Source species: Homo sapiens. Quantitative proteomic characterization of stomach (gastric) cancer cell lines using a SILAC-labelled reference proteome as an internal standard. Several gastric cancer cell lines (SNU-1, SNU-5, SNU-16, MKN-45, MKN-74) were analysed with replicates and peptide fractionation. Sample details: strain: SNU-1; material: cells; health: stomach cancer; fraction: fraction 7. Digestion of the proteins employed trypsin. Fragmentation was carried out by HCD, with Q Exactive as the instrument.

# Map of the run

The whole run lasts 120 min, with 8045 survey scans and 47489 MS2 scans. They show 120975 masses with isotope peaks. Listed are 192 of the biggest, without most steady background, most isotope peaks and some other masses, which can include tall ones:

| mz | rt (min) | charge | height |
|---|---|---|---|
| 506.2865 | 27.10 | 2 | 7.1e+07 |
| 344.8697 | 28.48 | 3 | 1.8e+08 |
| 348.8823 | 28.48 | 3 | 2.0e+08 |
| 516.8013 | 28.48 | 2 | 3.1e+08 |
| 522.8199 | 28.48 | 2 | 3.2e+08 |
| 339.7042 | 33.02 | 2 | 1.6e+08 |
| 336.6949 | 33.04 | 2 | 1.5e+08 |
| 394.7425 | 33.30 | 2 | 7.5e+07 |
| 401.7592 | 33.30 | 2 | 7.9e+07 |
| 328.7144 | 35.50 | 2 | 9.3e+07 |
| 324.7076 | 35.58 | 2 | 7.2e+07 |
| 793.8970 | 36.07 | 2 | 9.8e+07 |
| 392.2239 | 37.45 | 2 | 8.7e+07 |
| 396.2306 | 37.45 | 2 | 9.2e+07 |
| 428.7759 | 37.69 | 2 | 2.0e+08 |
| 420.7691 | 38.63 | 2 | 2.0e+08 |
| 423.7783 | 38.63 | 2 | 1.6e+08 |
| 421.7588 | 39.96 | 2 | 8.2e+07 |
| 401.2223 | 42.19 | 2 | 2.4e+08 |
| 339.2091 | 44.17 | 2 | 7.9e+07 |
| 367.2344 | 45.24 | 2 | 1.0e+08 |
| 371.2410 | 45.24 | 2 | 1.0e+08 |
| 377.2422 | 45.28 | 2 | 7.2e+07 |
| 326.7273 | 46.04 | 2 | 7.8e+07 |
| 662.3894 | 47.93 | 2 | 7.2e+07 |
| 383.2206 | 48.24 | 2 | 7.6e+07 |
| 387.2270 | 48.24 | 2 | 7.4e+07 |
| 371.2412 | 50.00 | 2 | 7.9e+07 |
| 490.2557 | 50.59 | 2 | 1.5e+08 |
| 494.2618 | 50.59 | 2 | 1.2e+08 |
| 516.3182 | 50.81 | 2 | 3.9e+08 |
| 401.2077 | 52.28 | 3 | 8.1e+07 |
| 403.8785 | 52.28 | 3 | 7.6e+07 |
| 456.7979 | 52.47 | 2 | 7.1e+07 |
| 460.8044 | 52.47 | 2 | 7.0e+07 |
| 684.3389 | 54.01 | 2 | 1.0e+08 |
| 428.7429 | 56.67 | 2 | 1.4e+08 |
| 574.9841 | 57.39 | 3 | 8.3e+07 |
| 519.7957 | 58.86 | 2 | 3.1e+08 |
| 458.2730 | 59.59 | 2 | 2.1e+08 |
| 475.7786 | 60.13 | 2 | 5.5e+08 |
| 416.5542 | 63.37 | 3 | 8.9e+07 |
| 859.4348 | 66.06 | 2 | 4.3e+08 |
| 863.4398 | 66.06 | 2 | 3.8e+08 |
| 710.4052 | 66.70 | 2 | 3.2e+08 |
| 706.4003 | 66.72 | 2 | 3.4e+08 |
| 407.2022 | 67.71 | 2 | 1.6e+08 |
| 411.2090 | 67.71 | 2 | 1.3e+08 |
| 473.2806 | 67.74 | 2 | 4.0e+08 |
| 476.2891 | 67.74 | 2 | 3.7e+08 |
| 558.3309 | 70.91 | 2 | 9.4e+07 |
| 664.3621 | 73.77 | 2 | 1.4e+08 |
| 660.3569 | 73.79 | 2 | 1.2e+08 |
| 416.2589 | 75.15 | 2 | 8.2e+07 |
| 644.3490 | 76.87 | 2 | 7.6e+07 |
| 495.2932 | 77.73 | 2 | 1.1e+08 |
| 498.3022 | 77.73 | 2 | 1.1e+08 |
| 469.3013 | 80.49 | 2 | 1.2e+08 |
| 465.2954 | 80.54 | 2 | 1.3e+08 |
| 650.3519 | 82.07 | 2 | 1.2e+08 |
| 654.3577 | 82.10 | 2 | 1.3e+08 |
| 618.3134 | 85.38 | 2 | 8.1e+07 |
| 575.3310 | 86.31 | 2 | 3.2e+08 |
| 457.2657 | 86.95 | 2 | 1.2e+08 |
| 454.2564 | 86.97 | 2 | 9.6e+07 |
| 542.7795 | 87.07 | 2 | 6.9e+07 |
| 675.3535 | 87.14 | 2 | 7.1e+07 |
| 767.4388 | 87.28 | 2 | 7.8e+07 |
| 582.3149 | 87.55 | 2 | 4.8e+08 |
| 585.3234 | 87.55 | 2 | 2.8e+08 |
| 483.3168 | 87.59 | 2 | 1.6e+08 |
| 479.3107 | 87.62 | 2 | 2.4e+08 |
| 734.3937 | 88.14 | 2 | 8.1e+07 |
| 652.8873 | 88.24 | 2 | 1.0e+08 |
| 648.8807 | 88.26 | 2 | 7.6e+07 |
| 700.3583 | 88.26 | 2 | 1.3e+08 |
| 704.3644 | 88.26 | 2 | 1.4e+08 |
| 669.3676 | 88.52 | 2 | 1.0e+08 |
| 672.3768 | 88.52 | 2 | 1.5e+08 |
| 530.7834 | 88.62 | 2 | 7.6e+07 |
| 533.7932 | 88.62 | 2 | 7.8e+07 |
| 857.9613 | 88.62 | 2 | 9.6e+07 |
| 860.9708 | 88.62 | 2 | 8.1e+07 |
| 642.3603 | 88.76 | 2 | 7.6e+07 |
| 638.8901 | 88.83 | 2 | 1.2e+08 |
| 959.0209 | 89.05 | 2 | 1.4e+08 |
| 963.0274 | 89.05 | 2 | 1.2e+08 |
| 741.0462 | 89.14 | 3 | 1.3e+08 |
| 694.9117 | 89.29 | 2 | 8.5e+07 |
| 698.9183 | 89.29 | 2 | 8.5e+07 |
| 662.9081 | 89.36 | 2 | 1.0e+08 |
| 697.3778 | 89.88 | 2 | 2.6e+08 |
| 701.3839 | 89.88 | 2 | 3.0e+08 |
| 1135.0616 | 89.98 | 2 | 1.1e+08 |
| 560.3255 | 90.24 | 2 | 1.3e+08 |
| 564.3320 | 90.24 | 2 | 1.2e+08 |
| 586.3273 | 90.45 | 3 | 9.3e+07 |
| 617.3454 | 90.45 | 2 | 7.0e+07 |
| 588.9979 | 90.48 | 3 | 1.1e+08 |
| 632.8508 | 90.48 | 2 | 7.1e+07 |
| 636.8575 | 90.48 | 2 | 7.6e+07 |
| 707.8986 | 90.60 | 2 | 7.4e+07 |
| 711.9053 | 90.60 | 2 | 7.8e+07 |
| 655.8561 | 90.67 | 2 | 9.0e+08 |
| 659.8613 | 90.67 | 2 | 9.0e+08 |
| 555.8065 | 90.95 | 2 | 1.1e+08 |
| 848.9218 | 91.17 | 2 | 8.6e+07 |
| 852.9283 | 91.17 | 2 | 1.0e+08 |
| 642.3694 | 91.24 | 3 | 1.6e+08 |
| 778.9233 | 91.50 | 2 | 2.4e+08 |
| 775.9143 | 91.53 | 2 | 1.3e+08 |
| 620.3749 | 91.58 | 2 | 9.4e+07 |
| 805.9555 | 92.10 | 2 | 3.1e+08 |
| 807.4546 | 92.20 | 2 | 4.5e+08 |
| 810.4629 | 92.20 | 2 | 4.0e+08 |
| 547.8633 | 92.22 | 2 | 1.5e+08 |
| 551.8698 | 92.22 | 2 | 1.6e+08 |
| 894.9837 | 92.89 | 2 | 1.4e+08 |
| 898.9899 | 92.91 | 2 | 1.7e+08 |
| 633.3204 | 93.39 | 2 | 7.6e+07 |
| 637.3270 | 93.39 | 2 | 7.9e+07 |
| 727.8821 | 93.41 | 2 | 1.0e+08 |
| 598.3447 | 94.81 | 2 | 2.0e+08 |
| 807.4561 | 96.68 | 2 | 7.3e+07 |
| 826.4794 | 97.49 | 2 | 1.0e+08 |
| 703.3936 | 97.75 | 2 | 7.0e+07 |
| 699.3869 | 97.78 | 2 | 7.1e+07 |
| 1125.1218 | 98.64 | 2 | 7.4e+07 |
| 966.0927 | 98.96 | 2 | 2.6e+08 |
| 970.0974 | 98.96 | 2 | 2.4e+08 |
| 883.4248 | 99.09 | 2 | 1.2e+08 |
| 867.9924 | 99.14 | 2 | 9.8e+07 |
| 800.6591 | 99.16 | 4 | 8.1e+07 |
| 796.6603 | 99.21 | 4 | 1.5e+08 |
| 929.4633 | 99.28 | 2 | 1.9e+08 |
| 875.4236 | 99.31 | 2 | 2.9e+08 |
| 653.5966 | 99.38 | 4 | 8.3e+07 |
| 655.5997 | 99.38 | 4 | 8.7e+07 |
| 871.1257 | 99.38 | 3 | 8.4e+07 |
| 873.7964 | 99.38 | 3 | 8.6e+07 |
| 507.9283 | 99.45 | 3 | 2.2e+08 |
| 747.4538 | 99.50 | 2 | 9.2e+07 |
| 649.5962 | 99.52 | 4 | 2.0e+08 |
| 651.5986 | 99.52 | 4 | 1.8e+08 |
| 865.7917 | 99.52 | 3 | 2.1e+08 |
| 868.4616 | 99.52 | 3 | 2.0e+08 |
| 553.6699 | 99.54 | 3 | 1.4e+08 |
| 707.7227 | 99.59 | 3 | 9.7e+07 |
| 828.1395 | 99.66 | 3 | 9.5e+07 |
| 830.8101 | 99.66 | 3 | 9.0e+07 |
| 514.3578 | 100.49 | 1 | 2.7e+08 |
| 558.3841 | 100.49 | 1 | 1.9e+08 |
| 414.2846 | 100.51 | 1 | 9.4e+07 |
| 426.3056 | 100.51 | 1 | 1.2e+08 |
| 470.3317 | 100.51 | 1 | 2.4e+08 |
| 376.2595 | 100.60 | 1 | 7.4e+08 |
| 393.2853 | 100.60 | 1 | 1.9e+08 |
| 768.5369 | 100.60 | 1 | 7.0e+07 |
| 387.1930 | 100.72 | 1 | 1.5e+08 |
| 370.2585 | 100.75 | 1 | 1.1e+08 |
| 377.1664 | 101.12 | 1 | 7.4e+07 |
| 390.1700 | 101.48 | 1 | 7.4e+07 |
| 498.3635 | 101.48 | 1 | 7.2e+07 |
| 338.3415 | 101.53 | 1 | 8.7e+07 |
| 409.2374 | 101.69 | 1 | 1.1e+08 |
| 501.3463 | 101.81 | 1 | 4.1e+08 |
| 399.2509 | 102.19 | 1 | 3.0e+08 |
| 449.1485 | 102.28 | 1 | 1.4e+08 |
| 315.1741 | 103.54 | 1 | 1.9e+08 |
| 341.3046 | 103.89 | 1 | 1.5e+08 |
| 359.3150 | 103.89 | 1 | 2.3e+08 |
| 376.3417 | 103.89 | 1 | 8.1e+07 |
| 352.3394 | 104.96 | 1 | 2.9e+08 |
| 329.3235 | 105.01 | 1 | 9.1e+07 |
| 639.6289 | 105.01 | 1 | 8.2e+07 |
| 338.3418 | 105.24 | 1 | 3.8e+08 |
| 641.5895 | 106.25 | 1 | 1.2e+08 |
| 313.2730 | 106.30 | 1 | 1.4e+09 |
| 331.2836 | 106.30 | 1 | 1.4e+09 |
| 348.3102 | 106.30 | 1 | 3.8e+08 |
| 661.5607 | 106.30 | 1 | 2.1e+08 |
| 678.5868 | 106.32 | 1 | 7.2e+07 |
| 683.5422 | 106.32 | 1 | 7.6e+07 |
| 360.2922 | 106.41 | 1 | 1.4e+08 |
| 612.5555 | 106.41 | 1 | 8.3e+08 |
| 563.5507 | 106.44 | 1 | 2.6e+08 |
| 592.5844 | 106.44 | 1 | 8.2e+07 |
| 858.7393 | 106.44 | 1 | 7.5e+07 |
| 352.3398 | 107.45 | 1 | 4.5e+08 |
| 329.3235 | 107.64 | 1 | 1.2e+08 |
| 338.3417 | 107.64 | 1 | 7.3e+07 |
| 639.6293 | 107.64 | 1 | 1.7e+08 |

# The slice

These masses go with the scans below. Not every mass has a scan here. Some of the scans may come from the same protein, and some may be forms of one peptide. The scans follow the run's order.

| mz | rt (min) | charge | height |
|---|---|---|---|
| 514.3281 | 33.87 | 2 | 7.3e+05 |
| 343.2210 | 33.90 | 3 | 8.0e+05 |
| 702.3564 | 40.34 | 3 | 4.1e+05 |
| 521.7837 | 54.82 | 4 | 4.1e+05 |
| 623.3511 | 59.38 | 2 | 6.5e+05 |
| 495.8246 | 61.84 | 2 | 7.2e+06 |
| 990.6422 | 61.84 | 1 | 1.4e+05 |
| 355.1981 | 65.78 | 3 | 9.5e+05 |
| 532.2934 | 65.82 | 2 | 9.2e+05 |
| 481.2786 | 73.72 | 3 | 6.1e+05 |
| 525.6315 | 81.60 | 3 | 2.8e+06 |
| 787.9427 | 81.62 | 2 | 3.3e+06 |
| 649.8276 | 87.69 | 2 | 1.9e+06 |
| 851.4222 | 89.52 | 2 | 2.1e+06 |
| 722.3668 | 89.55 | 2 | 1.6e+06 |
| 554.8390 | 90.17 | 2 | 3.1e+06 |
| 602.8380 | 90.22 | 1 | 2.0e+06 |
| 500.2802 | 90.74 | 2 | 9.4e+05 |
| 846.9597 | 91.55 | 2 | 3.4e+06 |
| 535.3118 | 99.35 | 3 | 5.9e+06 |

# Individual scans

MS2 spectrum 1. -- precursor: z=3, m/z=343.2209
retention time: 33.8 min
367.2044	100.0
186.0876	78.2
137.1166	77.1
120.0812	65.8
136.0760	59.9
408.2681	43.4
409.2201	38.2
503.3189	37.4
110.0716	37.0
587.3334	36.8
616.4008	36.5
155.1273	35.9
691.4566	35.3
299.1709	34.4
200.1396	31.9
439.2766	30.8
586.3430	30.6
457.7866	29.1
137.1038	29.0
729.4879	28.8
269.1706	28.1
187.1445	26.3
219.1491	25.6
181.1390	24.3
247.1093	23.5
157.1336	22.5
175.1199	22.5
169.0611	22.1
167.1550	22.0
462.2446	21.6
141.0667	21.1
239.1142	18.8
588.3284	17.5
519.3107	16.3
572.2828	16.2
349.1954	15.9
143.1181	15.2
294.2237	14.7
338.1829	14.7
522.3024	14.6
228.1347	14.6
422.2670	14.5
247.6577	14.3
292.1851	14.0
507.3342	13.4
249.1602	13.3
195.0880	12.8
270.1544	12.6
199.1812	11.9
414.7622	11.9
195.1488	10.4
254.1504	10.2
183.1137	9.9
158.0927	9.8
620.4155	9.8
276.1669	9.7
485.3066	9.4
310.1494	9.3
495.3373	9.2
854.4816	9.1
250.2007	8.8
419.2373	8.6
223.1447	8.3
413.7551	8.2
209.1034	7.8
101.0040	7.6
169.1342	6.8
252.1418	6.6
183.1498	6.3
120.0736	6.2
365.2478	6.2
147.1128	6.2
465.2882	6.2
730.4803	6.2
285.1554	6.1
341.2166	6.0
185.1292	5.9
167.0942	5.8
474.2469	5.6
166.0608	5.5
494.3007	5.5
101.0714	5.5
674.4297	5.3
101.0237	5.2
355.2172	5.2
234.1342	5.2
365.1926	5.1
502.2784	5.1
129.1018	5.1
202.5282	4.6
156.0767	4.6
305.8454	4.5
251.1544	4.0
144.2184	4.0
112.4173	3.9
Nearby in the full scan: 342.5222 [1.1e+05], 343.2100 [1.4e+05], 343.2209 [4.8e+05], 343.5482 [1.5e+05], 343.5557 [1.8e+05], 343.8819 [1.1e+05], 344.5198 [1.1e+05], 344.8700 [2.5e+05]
Peptide call: IANLLK(+8)PDK(+8) (99%)
Source protein: Retinol-binding protein 1 (RBP1, P09455)
Annotated peaks: y1-18 137.1166; y1 155.1273; a2 157.1336; b2 185.1292; y2-18 252.1418; y2 270.1544; b3 299.1709; internal NLL 341.2166; y3-18 349.1954; y6^2 365.2478; y3 367.2044; y7-17^2 413.7551; y7^2 422.2670; y8^2 457.7866; y4-18 485.3066; y4 503.3189; b5-18 507.3342; y5 616.4008; y6 729.4879

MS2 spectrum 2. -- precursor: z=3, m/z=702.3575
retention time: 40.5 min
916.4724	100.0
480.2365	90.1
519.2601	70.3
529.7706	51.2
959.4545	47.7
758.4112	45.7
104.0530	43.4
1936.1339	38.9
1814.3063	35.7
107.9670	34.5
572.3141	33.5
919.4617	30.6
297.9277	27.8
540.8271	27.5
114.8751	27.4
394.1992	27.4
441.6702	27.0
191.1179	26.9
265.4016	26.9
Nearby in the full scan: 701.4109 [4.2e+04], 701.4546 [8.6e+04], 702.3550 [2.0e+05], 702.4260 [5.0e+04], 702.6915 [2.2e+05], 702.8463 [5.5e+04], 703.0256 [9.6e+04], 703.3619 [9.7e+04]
Peptide call: SHLVHGSSPGVMGTSVATSASK(+8) (60%)
Source protein: Nuclear pore complex protein Nup214 (NUP214, P35658), if the peptide is right
Annotated peaks: Imm-M 104.0530; b8-18^2 394.1992; b10^2 480.2365; b11^2 529.7706; y6 572.3141; y8 758.4112; y10 916.4724; b10 959.4545

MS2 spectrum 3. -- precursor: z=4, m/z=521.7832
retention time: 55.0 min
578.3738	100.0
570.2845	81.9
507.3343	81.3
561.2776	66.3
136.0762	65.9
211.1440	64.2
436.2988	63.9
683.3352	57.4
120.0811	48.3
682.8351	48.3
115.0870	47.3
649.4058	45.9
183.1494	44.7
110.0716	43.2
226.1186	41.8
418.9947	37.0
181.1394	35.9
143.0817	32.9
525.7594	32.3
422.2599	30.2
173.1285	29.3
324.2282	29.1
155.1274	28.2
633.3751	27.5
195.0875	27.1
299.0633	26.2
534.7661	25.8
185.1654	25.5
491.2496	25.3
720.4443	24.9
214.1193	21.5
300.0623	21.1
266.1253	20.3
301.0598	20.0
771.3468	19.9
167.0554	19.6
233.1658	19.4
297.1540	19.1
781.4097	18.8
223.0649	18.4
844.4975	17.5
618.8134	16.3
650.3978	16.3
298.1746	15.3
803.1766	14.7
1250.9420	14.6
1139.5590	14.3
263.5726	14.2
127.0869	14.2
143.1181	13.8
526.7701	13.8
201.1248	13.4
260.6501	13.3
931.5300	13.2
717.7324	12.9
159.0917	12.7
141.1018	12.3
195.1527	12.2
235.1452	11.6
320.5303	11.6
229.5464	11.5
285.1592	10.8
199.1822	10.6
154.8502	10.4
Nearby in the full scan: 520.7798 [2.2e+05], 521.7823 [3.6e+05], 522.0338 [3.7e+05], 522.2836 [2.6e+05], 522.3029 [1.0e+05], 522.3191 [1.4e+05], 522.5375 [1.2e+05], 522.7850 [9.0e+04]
Peptide call: HGAPSPSHPISAPQAAAAAALR(+6) (99%)
Source protein: Nuclear pore complex protein Nup214 (NUP214, P35658)
Annotated peaks: Imm-H 110.0716; internal AA-28 115.0870; internal AA 143.0817; internal IS-28 173.1285; y1 181.1394; internal PI-28 183.1494; b2 195.0875; internal IS 201.1248; internal PI 211.1440; internal AAA 214.1193; internal PQ 226.1186; b3 266.1253; internal APQ 297.1540; internal PIS 298.1746; y4 436.2988; b10^2 491.2496; y5 507.3343; b11-18^2 525.7594; b11^2 534.7661; b12-18^2 561.2776; b12^2 570.2845; y6 578.3738; b13^2 618.8134; y7 649.4058; b14^2 682.8351; b14^2 iso1 683.3352; y8 720.4443; b8 771.3468; b12 1139.5590

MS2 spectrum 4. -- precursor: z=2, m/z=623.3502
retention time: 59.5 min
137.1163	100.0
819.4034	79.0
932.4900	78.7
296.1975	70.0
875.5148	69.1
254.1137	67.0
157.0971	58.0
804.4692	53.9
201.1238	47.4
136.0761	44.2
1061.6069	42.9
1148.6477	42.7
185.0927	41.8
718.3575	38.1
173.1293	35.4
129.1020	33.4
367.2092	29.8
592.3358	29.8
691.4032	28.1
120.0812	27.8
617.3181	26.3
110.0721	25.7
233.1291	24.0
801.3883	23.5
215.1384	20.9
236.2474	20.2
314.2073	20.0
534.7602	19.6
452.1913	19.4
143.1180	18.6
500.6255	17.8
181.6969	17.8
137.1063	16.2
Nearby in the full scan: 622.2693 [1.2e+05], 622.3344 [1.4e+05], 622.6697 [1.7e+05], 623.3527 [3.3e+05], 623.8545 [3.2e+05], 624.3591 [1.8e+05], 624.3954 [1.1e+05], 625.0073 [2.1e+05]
Peptide call: ISILTTYNGQK(+8) (99%)
Source protein: RNA helicase aquarius (AQR, O60306)
Annotated peaks: Imm-Y 136.0761; y1-18 137.1163; a2 173.1293; b2 201.1238; b3-18 296.1975; b3 314.2073; y5 617.3181; y6 718.3575; y7-18 801.3883; y7 819.4034; y8 932.4900

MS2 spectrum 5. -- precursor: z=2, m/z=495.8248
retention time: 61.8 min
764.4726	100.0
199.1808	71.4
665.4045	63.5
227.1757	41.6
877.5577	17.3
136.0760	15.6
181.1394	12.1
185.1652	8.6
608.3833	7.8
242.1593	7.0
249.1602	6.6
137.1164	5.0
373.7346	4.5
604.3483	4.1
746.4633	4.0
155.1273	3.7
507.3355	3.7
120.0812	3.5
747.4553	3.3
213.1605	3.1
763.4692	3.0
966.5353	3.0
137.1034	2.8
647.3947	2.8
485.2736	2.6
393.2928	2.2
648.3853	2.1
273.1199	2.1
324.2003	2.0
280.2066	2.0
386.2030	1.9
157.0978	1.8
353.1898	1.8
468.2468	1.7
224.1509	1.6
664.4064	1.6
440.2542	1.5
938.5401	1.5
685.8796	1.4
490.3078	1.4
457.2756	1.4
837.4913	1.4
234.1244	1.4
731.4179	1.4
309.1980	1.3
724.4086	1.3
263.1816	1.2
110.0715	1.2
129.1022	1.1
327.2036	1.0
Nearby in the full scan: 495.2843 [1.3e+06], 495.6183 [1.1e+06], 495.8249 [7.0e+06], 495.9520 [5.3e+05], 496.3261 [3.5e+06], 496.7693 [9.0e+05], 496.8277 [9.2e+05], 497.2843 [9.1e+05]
Peptide call: ILVGTNLVR(+6) (99%)
Source protein: Vacuolar protein sorting-associated protein 35 (VPS35, Q96QK1)
Annotated peaks: internal VG-28 129.1022; internal VG 157.0978; y1 181.1394; internal LV-28 185.1652; a2 199.1808; internal LV 213.1605; b2 227.1757; y2-17 263.1816; internal GTN 273.1199; y2 280.2066; y6-18^2 324.2003; internal NLV 327.2036; y7-18^2 373.7346; internal GTNL 386.2030; y3 393.2928; y4-17 490.3078; y4 507.3355; y5 608.3833; y6-18 647.3947; y6 665.4045; y7-18 746.4633; y7 764.4726; y8 877.5577

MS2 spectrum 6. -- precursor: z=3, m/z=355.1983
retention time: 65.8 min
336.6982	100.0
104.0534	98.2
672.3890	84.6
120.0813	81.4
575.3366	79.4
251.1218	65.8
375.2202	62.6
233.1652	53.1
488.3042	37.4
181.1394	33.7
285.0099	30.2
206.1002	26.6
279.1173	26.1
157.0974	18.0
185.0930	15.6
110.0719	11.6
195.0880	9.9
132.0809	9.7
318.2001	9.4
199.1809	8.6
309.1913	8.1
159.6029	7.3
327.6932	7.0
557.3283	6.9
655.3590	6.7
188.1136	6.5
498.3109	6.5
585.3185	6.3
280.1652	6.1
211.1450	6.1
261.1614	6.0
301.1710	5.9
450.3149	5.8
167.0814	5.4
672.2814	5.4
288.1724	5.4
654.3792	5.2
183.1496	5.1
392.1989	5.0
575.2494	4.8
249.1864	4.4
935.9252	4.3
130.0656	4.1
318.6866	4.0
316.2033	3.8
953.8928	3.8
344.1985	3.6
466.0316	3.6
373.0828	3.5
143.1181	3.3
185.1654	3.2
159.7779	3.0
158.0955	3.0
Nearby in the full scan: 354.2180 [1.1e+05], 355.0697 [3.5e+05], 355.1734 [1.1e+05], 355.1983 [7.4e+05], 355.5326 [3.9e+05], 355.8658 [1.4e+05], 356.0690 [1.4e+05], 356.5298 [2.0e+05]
Peptide call: MFLPSLGHR(+6) (99%)
Source protein: Exosome complex component 10 (EXOSC10, Q01780)
Annotated peaks: Imm-M 104.0534; Imm-H 110.0719; Imm-F 120.0813; internal PS-28 157.0974; y2^2 159.6029; internal PS-18 167.0814; y1 181.1394; internal LP-28 183.1496; internal PS 185.0930; y3^2 188.1136; internal GH 195.0880; internal LP 211.1450; internal FL-28 233.1652; a2 251.1218; internal FL 261.1614; b2 279.1173; y5^2 288.1724; y2-17 301.1710; y2 318.2001; y6-18^2 327.6932; y6^2 336.6982; y3 375.2202; b3 392.1989; y4 488.3042; y5-18 557.3283; y5 575.3366; y6-18 654.3792; y6-17 655.3590; y6 672.3890

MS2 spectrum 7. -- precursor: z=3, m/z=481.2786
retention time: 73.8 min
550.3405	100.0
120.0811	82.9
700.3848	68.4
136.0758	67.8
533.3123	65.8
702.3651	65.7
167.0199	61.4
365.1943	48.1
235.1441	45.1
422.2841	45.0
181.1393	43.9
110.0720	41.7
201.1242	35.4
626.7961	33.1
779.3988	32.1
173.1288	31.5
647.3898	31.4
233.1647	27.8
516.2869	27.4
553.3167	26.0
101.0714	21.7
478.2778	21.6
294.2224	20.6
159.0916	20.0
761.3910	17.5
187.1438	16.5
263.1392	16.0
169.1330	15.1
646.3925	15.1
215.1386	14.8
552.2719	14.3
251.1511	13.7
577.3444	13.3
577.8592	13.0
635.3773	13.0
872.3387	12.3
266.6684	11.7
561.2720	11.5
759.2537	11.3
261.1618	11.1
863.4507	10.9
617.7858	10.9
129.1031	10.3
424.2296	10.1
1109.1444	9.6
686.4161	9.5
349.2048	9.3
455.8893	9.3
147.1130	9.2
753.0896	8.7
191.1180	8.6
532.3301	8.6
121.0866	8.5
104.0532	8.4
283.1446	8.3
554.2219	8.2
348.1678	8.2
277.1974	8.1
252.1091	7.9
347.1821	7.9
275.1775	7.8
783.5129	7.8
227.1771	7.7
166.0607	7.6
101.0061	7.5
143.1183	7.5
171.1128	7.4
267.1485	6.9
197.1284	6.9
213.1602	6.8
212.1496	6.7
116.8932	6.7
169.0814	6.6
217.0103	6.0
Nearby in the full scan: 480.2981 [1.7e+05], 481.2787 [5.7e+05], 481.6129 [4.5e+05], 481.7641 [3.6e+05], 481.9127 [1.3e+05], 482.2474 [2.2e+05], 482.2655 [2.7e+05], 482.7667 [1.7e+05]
Peptide call: LNHLVDSLQQLR(+6) (99%)
Source protein: Nuclear pore complex protein Nup214 (NUP214, P35658)
Annotated peaks: Imm-Q 101.0714; Imm-H 110.0720; y1 181.1393; y2-17 277.1974; y2 294.2224; b3-18 347.1821; b3-17 348.1678; b3 365.1943; y3 422.2841; b4 478.2778; y4-18 532.3301; y4-17 533.3123; y4 550.3405; b5 577.3444; y5-17 646.3925; b7-18 761.3910; b7 779.3988

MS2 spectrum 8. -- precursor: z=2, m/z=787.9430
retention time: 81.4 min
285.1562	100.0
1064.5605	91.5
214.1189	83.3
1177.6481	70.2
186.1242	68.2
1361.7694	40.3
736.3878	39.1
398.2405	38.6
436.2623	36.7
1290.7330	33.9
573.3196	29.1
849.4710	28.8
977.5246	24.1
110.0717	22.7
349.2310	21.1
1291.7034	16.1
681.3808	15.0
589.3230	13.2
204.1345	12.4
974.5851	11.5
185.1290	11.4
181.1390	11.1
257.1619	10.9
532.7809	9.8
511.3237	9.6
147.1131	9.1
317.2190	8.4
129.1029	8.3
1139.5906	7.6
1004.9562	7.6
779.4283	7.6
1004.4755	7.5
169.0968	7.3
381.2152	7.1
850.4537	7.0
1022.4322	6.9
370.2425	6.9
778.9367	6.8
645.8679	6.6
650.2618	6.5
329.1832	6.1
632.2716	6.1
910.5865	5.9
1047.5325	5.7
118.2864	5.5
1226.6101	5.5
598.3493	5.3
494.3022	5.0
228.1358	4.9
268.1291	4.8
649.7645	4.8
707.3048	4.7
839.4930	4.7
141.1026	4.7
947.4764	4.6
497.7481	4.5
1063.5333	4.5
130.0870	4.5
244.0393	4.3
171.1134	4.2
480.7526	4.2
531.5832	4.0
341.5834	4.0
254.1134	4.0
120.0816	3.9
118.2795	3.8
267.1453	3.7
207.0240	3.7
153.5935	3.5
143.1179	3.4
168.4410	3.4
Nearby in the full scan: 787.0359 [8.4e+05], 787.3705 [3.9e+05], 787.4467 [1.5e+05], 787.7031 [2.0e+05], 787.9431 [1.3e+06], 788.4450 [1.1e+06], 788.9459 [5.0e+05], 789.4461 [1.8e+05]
Peptide call: NVALLSQLYHSPAR(+6) (99%)
Source protein: ELAV-like protein 1 (ELAVL1, Q15717)
Annotated peaks: Imm-H 110.0717; internal PA-28 141.1026; internal VA-28 143.1179; internal PA 169.0968; internal VA 171.1134; y1 181.1390; internal AL 185.1290; a2 186.1242; b2 214.1189; a3 257.1619; b3-18 267.1453; b3-17 268.1291; b3 285.1562; internal LSQ 329.1832; y3 349.2310; a4 370.2425; b4-17 381.2152; b4 398.2405; y4 436.2623; y8-17^2 480.7526; b5-17 494.3022; b5 511.3237; y9^2 532.7809; y5 573.3196; y10^2 589.3230; b6 598.3493; y11^2 645.8679; y12^2 681.3808; y6 736.3878; precursor-18^2 778.9367; precursor-17^2 779.4283; b8 839.4930; y7 849.4710; y8 977.5246; y9-17 1047.5325; y9 1064.5605; y10 1177.6481; y11 1290.7330; y12 1361.7694

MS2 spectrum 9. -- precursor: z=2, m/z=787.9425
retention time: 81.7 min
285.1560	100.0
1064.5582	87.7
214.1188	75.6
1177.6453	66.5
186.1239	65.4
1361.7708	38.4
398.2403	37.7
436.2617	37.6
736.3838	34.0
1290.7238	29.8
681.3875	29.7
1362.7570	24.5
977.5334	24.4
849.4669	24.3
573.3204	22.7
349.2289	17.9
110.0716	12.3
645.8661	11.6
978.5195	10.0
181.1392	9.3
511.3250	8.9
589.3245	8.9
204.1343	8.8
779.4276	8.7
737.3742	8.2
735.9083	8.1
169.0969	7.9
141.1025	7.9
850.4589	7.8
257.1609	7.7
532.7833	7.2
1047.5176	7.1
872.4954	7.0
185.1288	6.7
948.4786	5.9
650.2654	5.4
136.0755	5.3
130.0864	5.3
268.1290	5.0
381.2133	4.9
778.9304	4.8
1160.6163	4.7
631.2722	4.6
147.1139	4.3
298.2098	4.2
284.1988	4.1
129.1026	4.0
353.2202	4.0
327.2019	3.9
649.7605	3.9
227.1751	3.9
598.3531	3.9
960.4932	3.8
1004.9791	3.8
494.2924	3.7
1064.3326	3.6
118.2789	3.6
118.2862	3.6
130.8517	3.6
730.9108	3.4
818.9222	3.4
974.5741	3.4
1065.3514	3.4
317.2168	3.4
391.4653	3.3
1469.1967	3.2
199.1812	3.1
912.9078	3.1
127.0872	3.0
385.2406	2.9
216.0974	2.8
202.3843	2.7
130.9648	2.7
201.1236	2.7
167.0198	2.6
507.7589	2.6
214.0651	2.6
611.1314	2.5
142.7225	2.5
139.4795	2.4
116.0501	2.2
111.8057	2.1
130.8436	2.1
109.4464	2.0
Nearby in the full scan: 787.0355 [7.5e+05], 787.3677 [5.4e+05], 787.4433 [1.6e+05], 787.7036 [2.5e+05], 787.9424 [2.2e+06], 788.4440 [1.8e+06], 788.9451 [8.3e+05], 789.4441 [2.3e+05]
Same precursor as scan 8 and at about the same time. Shared peaks include that scan's y9, y9^2, y10, y10^2, y11, y11^2, y12 and y12^2.
Peptide call: NVALLSQLYHSPAR(+6) (99%)
Source protein: ELAV-like protein 1 (ELAVL1, Q15717)
Annotated peaks: Imm-H 110.0716; Imm-Y 136.0755; internal PA-28 141.1025; internal PA 169.0969; y1 181.1392; internal AL 185.1288; a2 186.1239; internal LL-28 199.1812; internal LS 201.1236; b2 214.1188; internal SQ 216.0974; internal LL 227.1751; a3 257.1609; b3-17 268.1290; internal VAL 284.1988; b3 285.1560; y3 349.2289; b4-17 381.2133; b4 398.2403; y4 436.2617; b5-17 494.2924; b5 511.3250; y9^2 532.7833; y5 573.3204; y10^2 589.3245; b6 598.3531; y11^2 645.8661; y12^2 681.3875; y6 736.3838; precursor-18^2 778.9304; precursor-17^2 779.4276; y7 849.4669; y8-17 960.4932; y8 977.5334; y9 1064.5582; y10-17 1160.6163; y10 1177.6453; y11 1290.7238; y12 1361.7708

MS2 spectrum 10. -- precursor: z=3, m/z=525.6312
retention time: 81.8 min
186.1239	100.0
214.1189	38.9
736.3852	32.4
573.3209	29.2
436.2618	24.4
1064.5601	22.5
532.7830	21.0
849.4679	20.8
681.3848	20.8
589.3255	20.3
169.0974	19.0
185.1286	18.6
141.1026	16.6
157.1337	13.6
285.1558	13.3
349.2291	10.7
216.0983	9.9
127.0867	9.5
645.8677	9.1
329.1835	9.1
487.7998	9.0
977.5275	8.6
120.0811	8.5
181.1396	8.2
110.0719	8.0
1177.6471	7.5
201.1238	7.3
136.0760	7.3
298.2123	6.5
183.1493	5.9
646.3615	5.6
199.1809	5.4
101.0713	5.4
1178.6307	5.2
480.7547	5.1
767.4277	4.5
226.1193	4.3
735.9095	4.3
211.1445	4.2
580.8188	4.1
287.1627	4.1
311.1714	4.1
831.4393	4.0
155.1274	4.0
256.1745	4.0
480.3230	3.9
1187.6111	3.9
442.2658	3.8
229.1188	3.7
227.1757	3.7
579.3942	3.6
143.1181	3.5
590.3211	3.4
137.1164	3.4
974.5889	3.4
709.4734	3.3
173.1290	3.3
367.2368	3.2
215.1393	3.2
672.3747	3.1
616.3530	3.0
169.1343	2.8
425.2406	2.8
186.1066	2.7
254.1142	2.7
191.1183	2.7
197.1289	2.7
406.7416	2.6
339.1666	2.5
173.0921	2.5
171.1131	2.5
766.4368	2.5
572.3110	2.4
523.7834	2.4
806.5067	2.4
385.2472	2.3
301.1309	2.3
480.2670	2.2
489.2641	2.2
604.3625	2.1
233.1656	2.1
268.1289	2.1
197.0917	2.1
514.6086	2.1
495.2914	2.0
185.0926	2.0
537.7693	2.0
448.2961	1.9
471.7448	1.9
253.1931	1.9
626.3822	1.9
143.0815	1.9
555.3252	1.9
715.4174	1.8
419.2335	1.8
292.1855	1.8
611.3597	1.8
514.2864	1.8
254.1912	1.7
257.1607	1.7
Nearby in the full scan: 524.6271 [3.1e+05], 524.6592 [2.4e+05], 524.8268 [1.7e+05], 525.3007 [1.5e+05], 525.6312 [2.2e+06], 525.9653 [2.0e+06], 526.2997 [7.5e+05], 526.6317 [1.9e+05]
Same neutral mass as scan 8, at another charge and at about the same time. The peaks in common include that scan's y7, y8, y9, y9^2, y10, y10^2, y11^2 and y12^2.
Peptide call: NVALLSQLYHSPAR(+6) (99%)
Source protein: ELAV-like protein 1 (ELAVL1, Q15717)
Annotated peaks: Imm-Q 101.0713; Imm-H 110.0719; Imm-Y 136.0760; internal PA-28 141.1026; internal VA-28 143.1181; internal AL-28 157.1337; internal PA 169.0974; internal VA 171.1131; internal LS-28 173.1290; y1 181.1396; internal SP 185.0926; internal AL 185.1286; a2 186.1239; b2-17 197.0917; internal LL-28 199.1809; internal LS 201.1238; b2 214.1189; internal SQ 216.0983; internal LL 227.1757; a3 257.1607; b3-17 268.1289; b3 285.1558; y5^2 287.1627; internal ALL 298.2123; internal YH 301.1309; internal LSQ-18 311.1714; internal LSQ 329.1835; y3 349.2291; internal ALLS 385.2472; y4-17 419.2335; y7^2 425.2406; y4 436.2618; internal LLSQ 442.2658; y8-18^2 480.2670; y8-17^2 480.7547; y8^2 489.2641; y9-18^2 523.7834; y9^2 532.7830; y5 573.3209; y10^2 589.3255; y11^2 645.8677; y12-18^2 672.3747; y12^2 681.3848; y6 736.3852; y7 849.4679; y8 977.5275; y9 1064.5601; y10 1177.6471

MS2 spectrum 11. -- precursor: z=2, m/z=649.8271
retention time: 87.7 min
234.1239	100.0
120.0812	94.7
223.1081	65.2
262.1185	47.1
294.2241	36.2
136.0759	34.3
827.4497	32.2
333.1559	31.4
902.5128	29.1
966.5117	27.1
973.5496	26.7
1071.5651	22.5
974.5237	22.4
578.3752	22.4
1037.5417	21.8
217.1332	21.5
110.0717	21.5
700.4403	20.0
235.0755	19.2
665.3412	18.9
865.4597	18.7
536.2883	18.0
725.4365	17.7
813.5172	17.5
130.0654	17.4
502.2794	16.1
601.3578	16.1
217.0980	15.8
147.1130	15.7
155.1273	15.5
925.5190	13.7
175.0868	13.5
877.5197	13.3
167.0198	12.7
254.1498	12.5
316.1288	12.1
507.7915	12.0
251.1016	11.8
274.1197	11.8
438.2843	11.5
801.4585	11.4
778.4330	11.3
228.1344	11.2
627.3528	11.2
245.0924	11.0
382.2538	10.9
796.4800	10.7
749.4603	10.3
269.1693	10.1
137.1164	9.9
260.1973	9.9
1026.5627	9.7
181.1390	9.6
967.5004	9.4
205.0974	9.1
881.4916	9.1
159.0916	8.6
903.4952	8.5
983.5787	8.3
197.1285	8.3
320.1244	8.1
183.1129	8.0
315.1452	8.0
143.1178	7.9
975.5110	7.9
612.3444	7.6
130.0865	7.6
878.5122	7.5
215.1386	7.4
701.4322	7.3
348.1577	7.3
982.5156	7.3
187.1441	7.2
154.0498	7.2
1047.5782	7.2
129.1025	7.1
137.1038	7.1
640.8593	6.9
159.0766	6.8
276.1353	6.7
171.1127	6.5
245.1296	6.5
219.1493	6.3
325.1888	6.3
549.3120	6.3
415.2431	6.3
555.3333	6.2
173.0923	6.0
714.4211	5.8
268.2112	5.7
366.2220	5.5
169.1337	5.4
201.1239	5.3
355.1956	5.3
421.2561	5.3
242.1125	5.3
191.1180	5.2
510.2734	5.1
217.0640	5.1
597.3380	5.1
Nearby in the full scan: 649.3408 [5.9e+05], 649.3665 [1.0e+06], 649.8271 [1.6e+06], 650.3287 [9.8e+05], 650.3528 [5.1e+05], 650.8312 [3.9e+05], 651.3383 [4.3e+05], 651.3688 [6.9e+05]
Peptide call: NFATSLYSM(ox)IK(+8) (90%)
Source protein: Annexin A5 (ANXA5, P08758)
Annotated peaks: Imm-F 120.0812; Imm-Y 136.0759; y1-18 137.1164; y1 155.1273; a2 234.1239; b2-17 245.0924; b2 262.1185; y2 268.2112; b3-18 315.1452; b3-17 316.1288; b3 333.1559; internal SM(ox)I 348.1577; y3 415.2431; y4 502.2794; y9-18^2 510.2734; y5 665.3412; y6 778.4330; y7-64 801.4585; y7 865.4597; y8-64 902.5128; y8 966.5117; y9-64 973.5496; y9 1037.5417

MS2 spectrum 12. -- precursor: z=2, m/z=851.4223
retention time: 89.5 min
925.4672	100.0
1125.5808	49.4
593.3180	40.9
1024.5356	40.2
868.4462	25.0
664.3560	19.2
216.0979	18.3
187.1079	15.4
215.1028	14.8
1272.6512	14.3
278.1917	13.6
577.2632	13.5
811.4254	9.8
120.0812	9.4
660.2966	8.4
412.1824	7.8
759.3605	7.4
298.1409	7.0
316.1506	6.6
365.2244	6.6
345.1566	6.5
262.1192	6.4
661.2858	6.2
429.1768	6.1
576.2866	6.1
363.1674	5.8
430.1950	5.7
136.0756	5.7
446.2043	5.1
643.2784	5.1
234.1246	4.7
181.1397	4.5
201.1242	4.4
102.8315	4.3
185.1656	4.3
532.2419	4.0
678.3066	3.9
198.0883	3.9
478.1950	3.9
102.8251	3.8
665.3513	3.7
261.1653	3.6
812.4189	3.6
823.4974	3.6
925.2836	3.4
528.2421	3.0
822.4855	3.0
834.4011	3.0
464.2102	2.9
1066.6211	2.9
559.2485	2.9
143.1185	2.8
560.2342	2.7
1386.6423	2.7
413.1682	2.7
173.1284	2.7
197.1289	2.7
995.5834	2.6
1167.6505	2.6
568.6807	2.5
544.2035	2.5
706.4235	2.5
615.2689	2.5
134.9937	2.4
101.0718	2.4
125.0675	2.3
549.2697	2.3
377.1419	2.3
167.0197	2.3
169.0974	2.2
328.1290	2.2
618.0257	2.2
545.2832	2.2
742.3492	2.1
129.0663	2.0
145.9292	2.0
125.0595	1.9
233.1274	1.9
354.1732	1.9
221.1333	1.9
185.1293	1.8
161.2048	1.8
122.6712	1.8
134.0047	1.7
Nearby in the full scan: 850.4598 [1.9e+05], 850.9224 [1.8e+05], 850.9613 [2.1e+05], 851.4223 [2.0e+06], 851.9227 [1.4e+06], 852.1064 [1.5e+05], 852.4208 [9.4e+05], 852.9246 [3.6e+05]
Peptide call: DVTNFTVGGFAPMSPR(+6) (99%)
Source protein: Transcription elongation factor SPT5 (SUPT5H, O00267)
Annotated peaks: Imm-F 120.0812; internal AP 169.0974; internal VT-28 173.1284; y1 181.1397; a2 187.1079; internal TN-18 198.0883; internal VT 201.1242; b2 215.1028; internal TN 216.0979; internal NF-28 234.1246; y2-17 261.1653; internal NF 262.1192; y2 278.1917; b3-18 298.1409; b3 316.1506; internal TNF-18 345.1566; internal TNF 363.1674; y3 365.2244; b4-18 412.1824; b4-17 413.1682; b4 430.1950; a5 549.2697; b5-18 559.2485; b5-17 560.2342; y5-17 576.2866; b5 577.2632; y5 593.3180; b6-18 660.2966; b6-17 661.2858; y6 664.3560; b6 678.3066; y7 811.4254; b8 834.4011; y8 868.4462; y9 925.4672; y10 1024.5356; y11 1125.5808; y12 1272.6512

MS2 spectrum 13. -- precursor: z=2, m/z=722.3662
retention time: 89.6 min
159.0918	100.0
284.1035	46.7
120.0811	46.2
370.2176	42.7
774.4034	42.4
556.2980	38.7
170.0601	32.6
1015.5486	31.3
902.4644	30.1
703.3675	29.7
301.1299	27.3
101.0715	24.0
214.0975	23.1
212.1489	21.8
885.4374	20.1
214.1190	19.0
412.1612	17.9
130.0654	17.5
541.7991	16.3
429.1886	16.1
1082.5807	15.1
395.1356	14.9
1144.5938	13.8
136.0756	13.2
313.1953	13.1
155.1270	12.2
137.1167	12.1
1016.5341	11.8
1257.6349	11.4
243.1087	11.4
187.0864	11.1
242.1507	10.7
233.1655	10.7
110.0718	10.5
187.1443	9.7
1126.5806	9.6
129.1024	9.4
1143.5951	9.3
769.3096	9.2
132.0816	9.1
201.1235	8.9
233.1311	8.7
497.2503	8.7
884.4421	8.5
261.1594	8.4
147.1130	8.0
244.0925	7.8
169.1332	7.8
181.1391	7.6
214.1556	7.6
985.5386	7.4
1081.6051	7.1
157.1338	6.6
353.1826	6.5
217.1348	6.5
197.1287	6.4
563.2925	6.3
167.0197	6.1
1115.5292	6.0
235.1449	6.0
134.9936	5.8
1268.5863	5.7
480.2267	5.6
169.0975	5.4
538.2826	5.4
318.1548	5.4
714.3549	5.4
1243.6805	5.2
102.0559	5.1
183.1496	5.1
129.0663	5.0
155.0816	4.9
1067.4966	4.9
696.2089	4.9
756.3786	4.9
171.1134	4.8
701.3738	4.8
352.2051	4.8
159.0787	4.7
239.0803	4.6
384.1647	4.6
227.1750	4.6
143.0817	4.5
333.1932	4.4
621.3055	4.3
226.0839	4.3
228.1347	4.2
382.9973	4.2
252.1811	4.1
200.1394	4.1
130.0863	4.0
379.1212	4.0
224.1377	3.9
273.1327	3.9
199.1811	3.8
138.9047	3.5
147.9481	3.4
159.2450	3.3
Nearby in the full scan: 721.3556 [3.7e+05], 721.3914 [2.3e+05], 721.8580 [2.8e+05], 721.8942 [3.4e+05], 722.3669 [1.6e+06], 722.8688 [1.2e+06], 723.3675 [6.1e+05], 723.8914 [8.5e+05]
Peptide call: WNQLQAFWGTGK(+8) (99%)
Source protein: Nucleoporin p54 (NUP54, Q7Z3B4)
Annotated peaks: Imm-Q 101.0715; Imm-F 120.0811; y1-18 137.1167; y1 155.1270; Imm-W 159.0918; y2 212.1489; internal QL-28 214.1556; internal QL 242.1507; internal NQ 243.1087; a2 273.1327; b2-17 284.1035; b2 301.1299; y3 313.1953; y4-18 352.2051; y4 370.2176; b3-17 412.1612; b3 429.1886; y5-18 538.2826; y5 556.2980; y6 703.3675; y7 774.4034; y8-17 885.4374; y8 902.4644; y9 1015.5486; y10-17 1126.5806; y10 1143.5951

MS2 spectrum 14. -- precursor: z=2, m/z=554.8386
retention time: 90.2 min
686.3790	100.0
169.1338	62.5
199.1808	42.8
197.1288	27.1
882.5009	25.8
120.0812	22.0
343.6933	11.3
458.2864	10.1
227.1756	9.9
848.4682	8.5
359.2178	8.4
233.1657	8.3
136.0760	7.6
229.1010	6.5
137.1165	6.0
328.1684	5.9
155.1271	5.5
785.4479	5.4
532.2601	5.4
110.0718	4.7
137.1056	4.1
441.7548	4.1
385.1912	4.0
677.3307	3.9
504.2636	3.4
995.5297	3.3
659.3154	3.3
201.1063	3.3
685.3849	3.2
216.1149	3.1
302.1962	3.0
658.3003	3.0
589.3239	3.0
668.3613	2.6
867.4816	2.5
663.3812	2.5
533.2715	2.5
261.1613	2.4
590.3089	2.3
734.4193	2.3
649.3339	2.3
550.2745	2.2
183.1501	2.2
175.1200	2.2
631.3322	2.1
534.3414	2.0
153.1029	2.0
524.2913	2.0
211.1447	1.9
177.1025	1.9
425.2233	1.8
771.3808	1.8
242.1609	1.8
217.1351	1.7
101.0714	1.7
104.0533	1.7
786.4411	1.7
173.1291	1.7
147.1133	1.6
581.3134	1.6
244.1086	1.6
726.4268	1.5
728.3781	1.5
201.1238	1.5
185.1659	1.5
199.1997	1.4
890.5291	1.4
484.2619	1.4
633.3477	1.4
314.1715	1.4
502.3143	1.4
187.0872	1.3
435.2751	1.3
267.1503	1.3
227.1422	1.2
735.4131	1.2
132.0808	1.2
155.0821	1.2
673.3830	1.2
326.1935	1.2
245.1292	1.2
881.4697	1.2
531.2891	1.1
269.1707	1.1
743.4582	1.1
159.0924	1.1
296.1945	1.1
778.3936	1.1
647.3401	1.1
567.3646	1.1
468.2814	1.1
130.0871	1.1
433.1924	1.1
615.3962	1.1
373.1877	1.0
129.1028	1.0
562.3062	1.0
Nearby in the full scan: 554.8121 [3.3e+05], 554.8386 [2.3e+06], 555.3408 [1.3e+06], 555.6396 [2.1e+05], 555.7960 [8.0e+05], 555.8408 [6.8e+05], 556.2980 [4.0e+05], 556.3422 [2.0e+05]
Peptide call: LIPVPMVGFK(+8) (99%)
Source protein: Nucleoporin p54 (NUP54, Q7Z3B4)
Annotated peaks: Imm-M 104.0533; Imm-F 120.0812; y1-18 137.1165; y1 155.1271; internal PV-28 169.1338; internal IP-28 183.1501; internal PV 197.1288; a2 199.1808; internal PM-28 201.1063; internal IP 211.1447; b2 227.1756; internal PM 229.1010; y2 302.1962; internal VPM 328.1684; y6^2 343.6933; y3 359.2178; internal PMVG 385.1912; internal PVPM 425.2233; y8^2 441.7548; y4 458.2864; internal PVPMV 524.2913; internal PMVGF 532.2601; internal PVPMVG 581.3134; y5 589.3239; y6 686.3790; y7 785.4479; y8 882.5009

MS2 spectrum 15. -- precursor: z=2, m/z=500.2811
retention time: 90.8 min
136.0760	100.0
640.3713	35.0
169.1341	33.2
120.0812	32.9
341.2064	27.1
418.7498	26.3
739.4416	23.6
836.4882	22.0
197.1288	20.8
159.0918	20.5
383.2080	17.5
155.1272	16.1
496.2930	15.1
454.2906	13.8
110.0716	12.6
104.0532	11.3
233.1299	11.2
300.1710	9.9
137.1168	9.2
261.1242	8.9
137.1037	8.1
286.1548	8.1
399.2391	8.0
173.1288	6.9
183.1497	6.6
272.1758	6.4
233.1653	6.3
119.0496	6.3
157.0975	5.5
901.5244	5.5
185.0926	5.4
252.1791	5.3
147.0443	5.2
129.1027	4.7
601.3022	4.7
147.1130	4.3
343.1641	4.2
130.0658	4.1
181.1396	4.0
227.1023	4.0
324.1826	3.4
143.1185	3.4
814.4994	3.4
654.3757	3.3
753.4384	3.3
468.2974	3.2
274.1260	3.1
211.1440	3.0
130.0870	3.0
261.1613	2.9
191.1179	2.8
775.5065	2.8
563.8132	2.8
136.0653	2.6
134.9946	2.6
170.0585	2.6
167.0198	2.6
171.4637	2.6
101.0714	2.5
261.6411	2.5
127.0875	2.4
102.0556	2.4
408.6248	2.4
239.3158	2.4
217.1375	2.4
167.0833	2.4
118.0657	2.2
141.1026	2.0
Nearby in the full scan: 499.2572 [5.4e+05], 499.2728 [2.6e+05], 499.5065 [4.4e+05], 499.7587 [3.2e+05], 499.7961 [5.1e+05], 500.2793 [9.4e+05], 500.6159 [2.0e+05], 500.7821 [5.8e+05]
Peptide call: YPVWLWK(+8) (99%)
Source protein: Large ribosomal subunit protein bL28m (MRPL28, Q13084)
Annotated peaks: Imm-Y 136.0760; y1-18 137.1168; y1 155.1272; Imm-W 159.0918; internal PV-28 169.1341; internal PV 197.1288; a2 233.1299; b2 261.1242; internal WL-28 272.1758; internal VW 286.1548; internal WL 300.1710; y2-17 324.1826; y2 341.2064; internal PVW 383.2080; internal VWL 399.2391; y6^2 418.7498; y3 454.2906; internal PVWL 496.2930; y4 640.3713; y5 739.4416; y6 836.4882

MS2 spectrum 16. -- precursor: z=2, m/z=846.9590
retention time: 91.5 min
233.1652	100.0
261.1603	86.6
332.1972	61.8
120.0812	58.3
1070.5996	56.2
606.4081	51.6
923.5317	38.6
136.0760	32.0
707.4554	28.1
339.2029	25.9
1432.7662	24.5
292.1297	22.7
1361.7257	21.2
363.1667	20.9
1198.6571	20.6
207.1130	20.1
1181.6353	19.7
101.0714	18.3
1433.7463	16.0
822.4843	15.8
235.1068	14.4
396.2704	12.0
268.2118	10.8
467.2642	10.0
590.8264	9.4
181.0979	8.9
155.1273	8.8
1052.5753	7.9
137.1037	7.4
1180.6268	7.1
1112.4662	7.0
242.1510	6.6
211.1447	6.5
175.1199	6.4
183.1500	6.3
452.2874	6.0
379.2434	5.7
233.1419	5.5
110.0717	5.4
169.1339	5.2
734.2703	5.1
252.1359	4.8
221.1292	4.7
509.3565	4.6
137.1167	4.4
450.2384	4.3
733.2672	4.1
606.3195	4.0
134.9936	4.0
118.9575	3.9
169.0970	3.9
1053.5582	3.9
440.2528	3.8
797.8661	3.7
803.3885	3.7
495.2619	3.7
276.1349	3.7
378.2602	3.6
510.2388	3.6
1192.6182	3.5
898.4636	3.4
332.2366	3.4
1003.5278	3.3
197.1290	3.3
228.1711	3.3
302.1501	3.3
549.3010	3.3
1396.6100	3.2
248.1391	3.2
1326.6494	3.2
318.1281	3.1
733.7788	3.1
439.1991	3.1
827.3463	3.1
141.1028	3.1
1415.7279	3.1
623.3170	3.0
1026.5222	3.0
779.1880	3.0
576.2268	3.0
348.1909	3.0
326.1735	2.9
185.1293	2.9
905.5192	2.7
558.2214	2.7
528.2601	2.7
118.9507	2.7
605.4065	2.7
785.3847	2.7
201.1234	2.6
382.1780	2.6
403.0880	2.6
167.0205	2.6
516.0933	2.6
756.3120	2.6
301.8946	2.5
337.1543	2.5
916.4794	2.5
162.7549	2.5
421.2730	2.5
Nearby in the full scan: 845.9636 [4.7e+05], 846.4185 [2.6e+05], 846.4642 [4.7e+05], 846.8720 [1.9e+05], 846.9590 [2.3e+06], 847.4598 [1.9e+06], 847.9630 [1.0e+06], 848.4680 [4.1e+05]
Peptide call: FIAYQFTDTPLQIK(+8) (99%)
Source protein: Transcription elongation factor SPT5 (SUPT5H, O00267)
Annotated peaks: Imm-Q 101.0714; Imm-F 120.0812; Imm-Y 136.0760; y1-18 137.1167; y1 155.1273; internal PL-28 183.1500; internal IA 185.1293; internal AY-28 207.1130; internal PL 211.1447; a2 233.1652; internal AY 235.1068; internal LQ 242.1510; internal QF-28 248.1391; b2 261.1603; y2 268.2118; internal QF 276.1349; internal YQ 292.1297; internal TDT 318.1281; b3 332.1972; internal PLQ 339.2029; internal IAY 348.1909; internal AYQ 363.1667; y3-18 378.2602; y3-17 379.2434; y3 396.2704; internal YQF 439.1991; internal TPLQ 440.2528; internal PLQI 452.2874; a4 467.2642; b4 495.2619; y4 509.3565; internal AYQF 510.2388; y10-18^2 590.8264; y5 606.4081; b5 623.3170; y6 707.4554; y7 822.4843; y8-18 905.5192; y8 923.5317; y9 1070.5996; y10-17 1181.6353; y10 1198.6571; y11 1361.7257; y12-17 1415.7279; y12 1432.7662

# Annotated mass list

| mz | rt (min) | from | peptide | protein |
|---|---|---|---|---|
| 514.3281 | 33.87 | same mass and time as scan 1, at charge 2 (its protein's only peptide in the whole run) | IANLLK(+8)PDK(+8) | RBP1 (rests on one peptide) |
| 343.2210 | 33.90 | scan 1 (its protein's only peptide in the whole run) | IANLLK(+8)PDK(+8) | RBP1 (rests on one peptide) |
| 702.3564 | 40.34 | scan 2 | SHLVHGSSPGVMGTSVATSASK(+8) (uncertain) | NUP214, if the peptide is right |
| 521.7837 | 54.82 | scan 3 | HGAPSPSHPISAPQAAAAAALR(+6) | NUP214 |
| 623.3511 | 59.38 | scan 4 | ISILTTYNGQK(+8) | AQR |
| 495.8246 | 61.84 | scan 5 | ILVGTNLVR(+6) | VPS35 |
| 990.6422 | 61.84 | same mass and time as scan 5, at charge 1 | ILVGTNLVR(+6) | VPS35 |
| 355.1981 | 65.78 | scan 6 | MFLPSLGHR(+6) | EXOSC10 |
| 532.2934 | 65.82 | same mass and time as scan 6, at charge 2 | MFLPSLGHR(+6) | EXOSC10 |
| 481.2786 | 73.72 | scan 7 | LNHLVDSLQQLR(+6) | NUP214 |
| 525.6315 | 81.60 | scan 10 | NVALLSQLYHSPAR(+6) | ELAVL1 |
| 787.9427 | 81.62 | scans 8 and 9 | NVALLSQLYHSPAR(+6) | ELAVL1 |
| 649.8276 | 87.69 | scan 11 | NFATSLYSM(ox)IK(+8) | ANXA5 |
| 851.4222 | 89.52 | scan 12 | DVTNFTVGGFAPMSPR(+6) | SUPT5H |
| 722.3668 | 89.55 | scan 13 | WNQLQAFWGTGK(+8) | NUP54 |
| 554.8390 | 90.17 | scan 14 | LIPVPMVGFK(+8) | NUP54 |
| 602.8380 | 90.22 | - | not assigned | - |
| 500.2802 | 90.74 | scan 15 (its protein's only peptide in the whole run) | YPVWLWK(+8) | MRPL28 (rests on one peptide) |
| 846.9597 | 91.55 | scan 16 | FIAYQFTDTPLQIK(+8) | SUPT5H |
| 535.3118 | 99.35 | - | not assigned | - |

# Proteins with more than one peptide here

- Scans 3 and 7: 2 peptides of Nuclear pore complex protein Nup214 (NUP214, P35658). These scans cover residues 875-886 and 1077-1098 of its 2090 residues. Scan 2 may belong here too.
- Scans 12 and 16: 2 peptides of Transcription elongation factor SPT5 (SUPT5H, O00267). These scans cover residues 200-213 and 653-668 of its 1087 residues.
- Scans 13 and 14: 2 peptides of Nucleoporin p54 (NUP54, Q7Z3B4). These scans cover residues 141-152 and 322-331 of its 507 residues.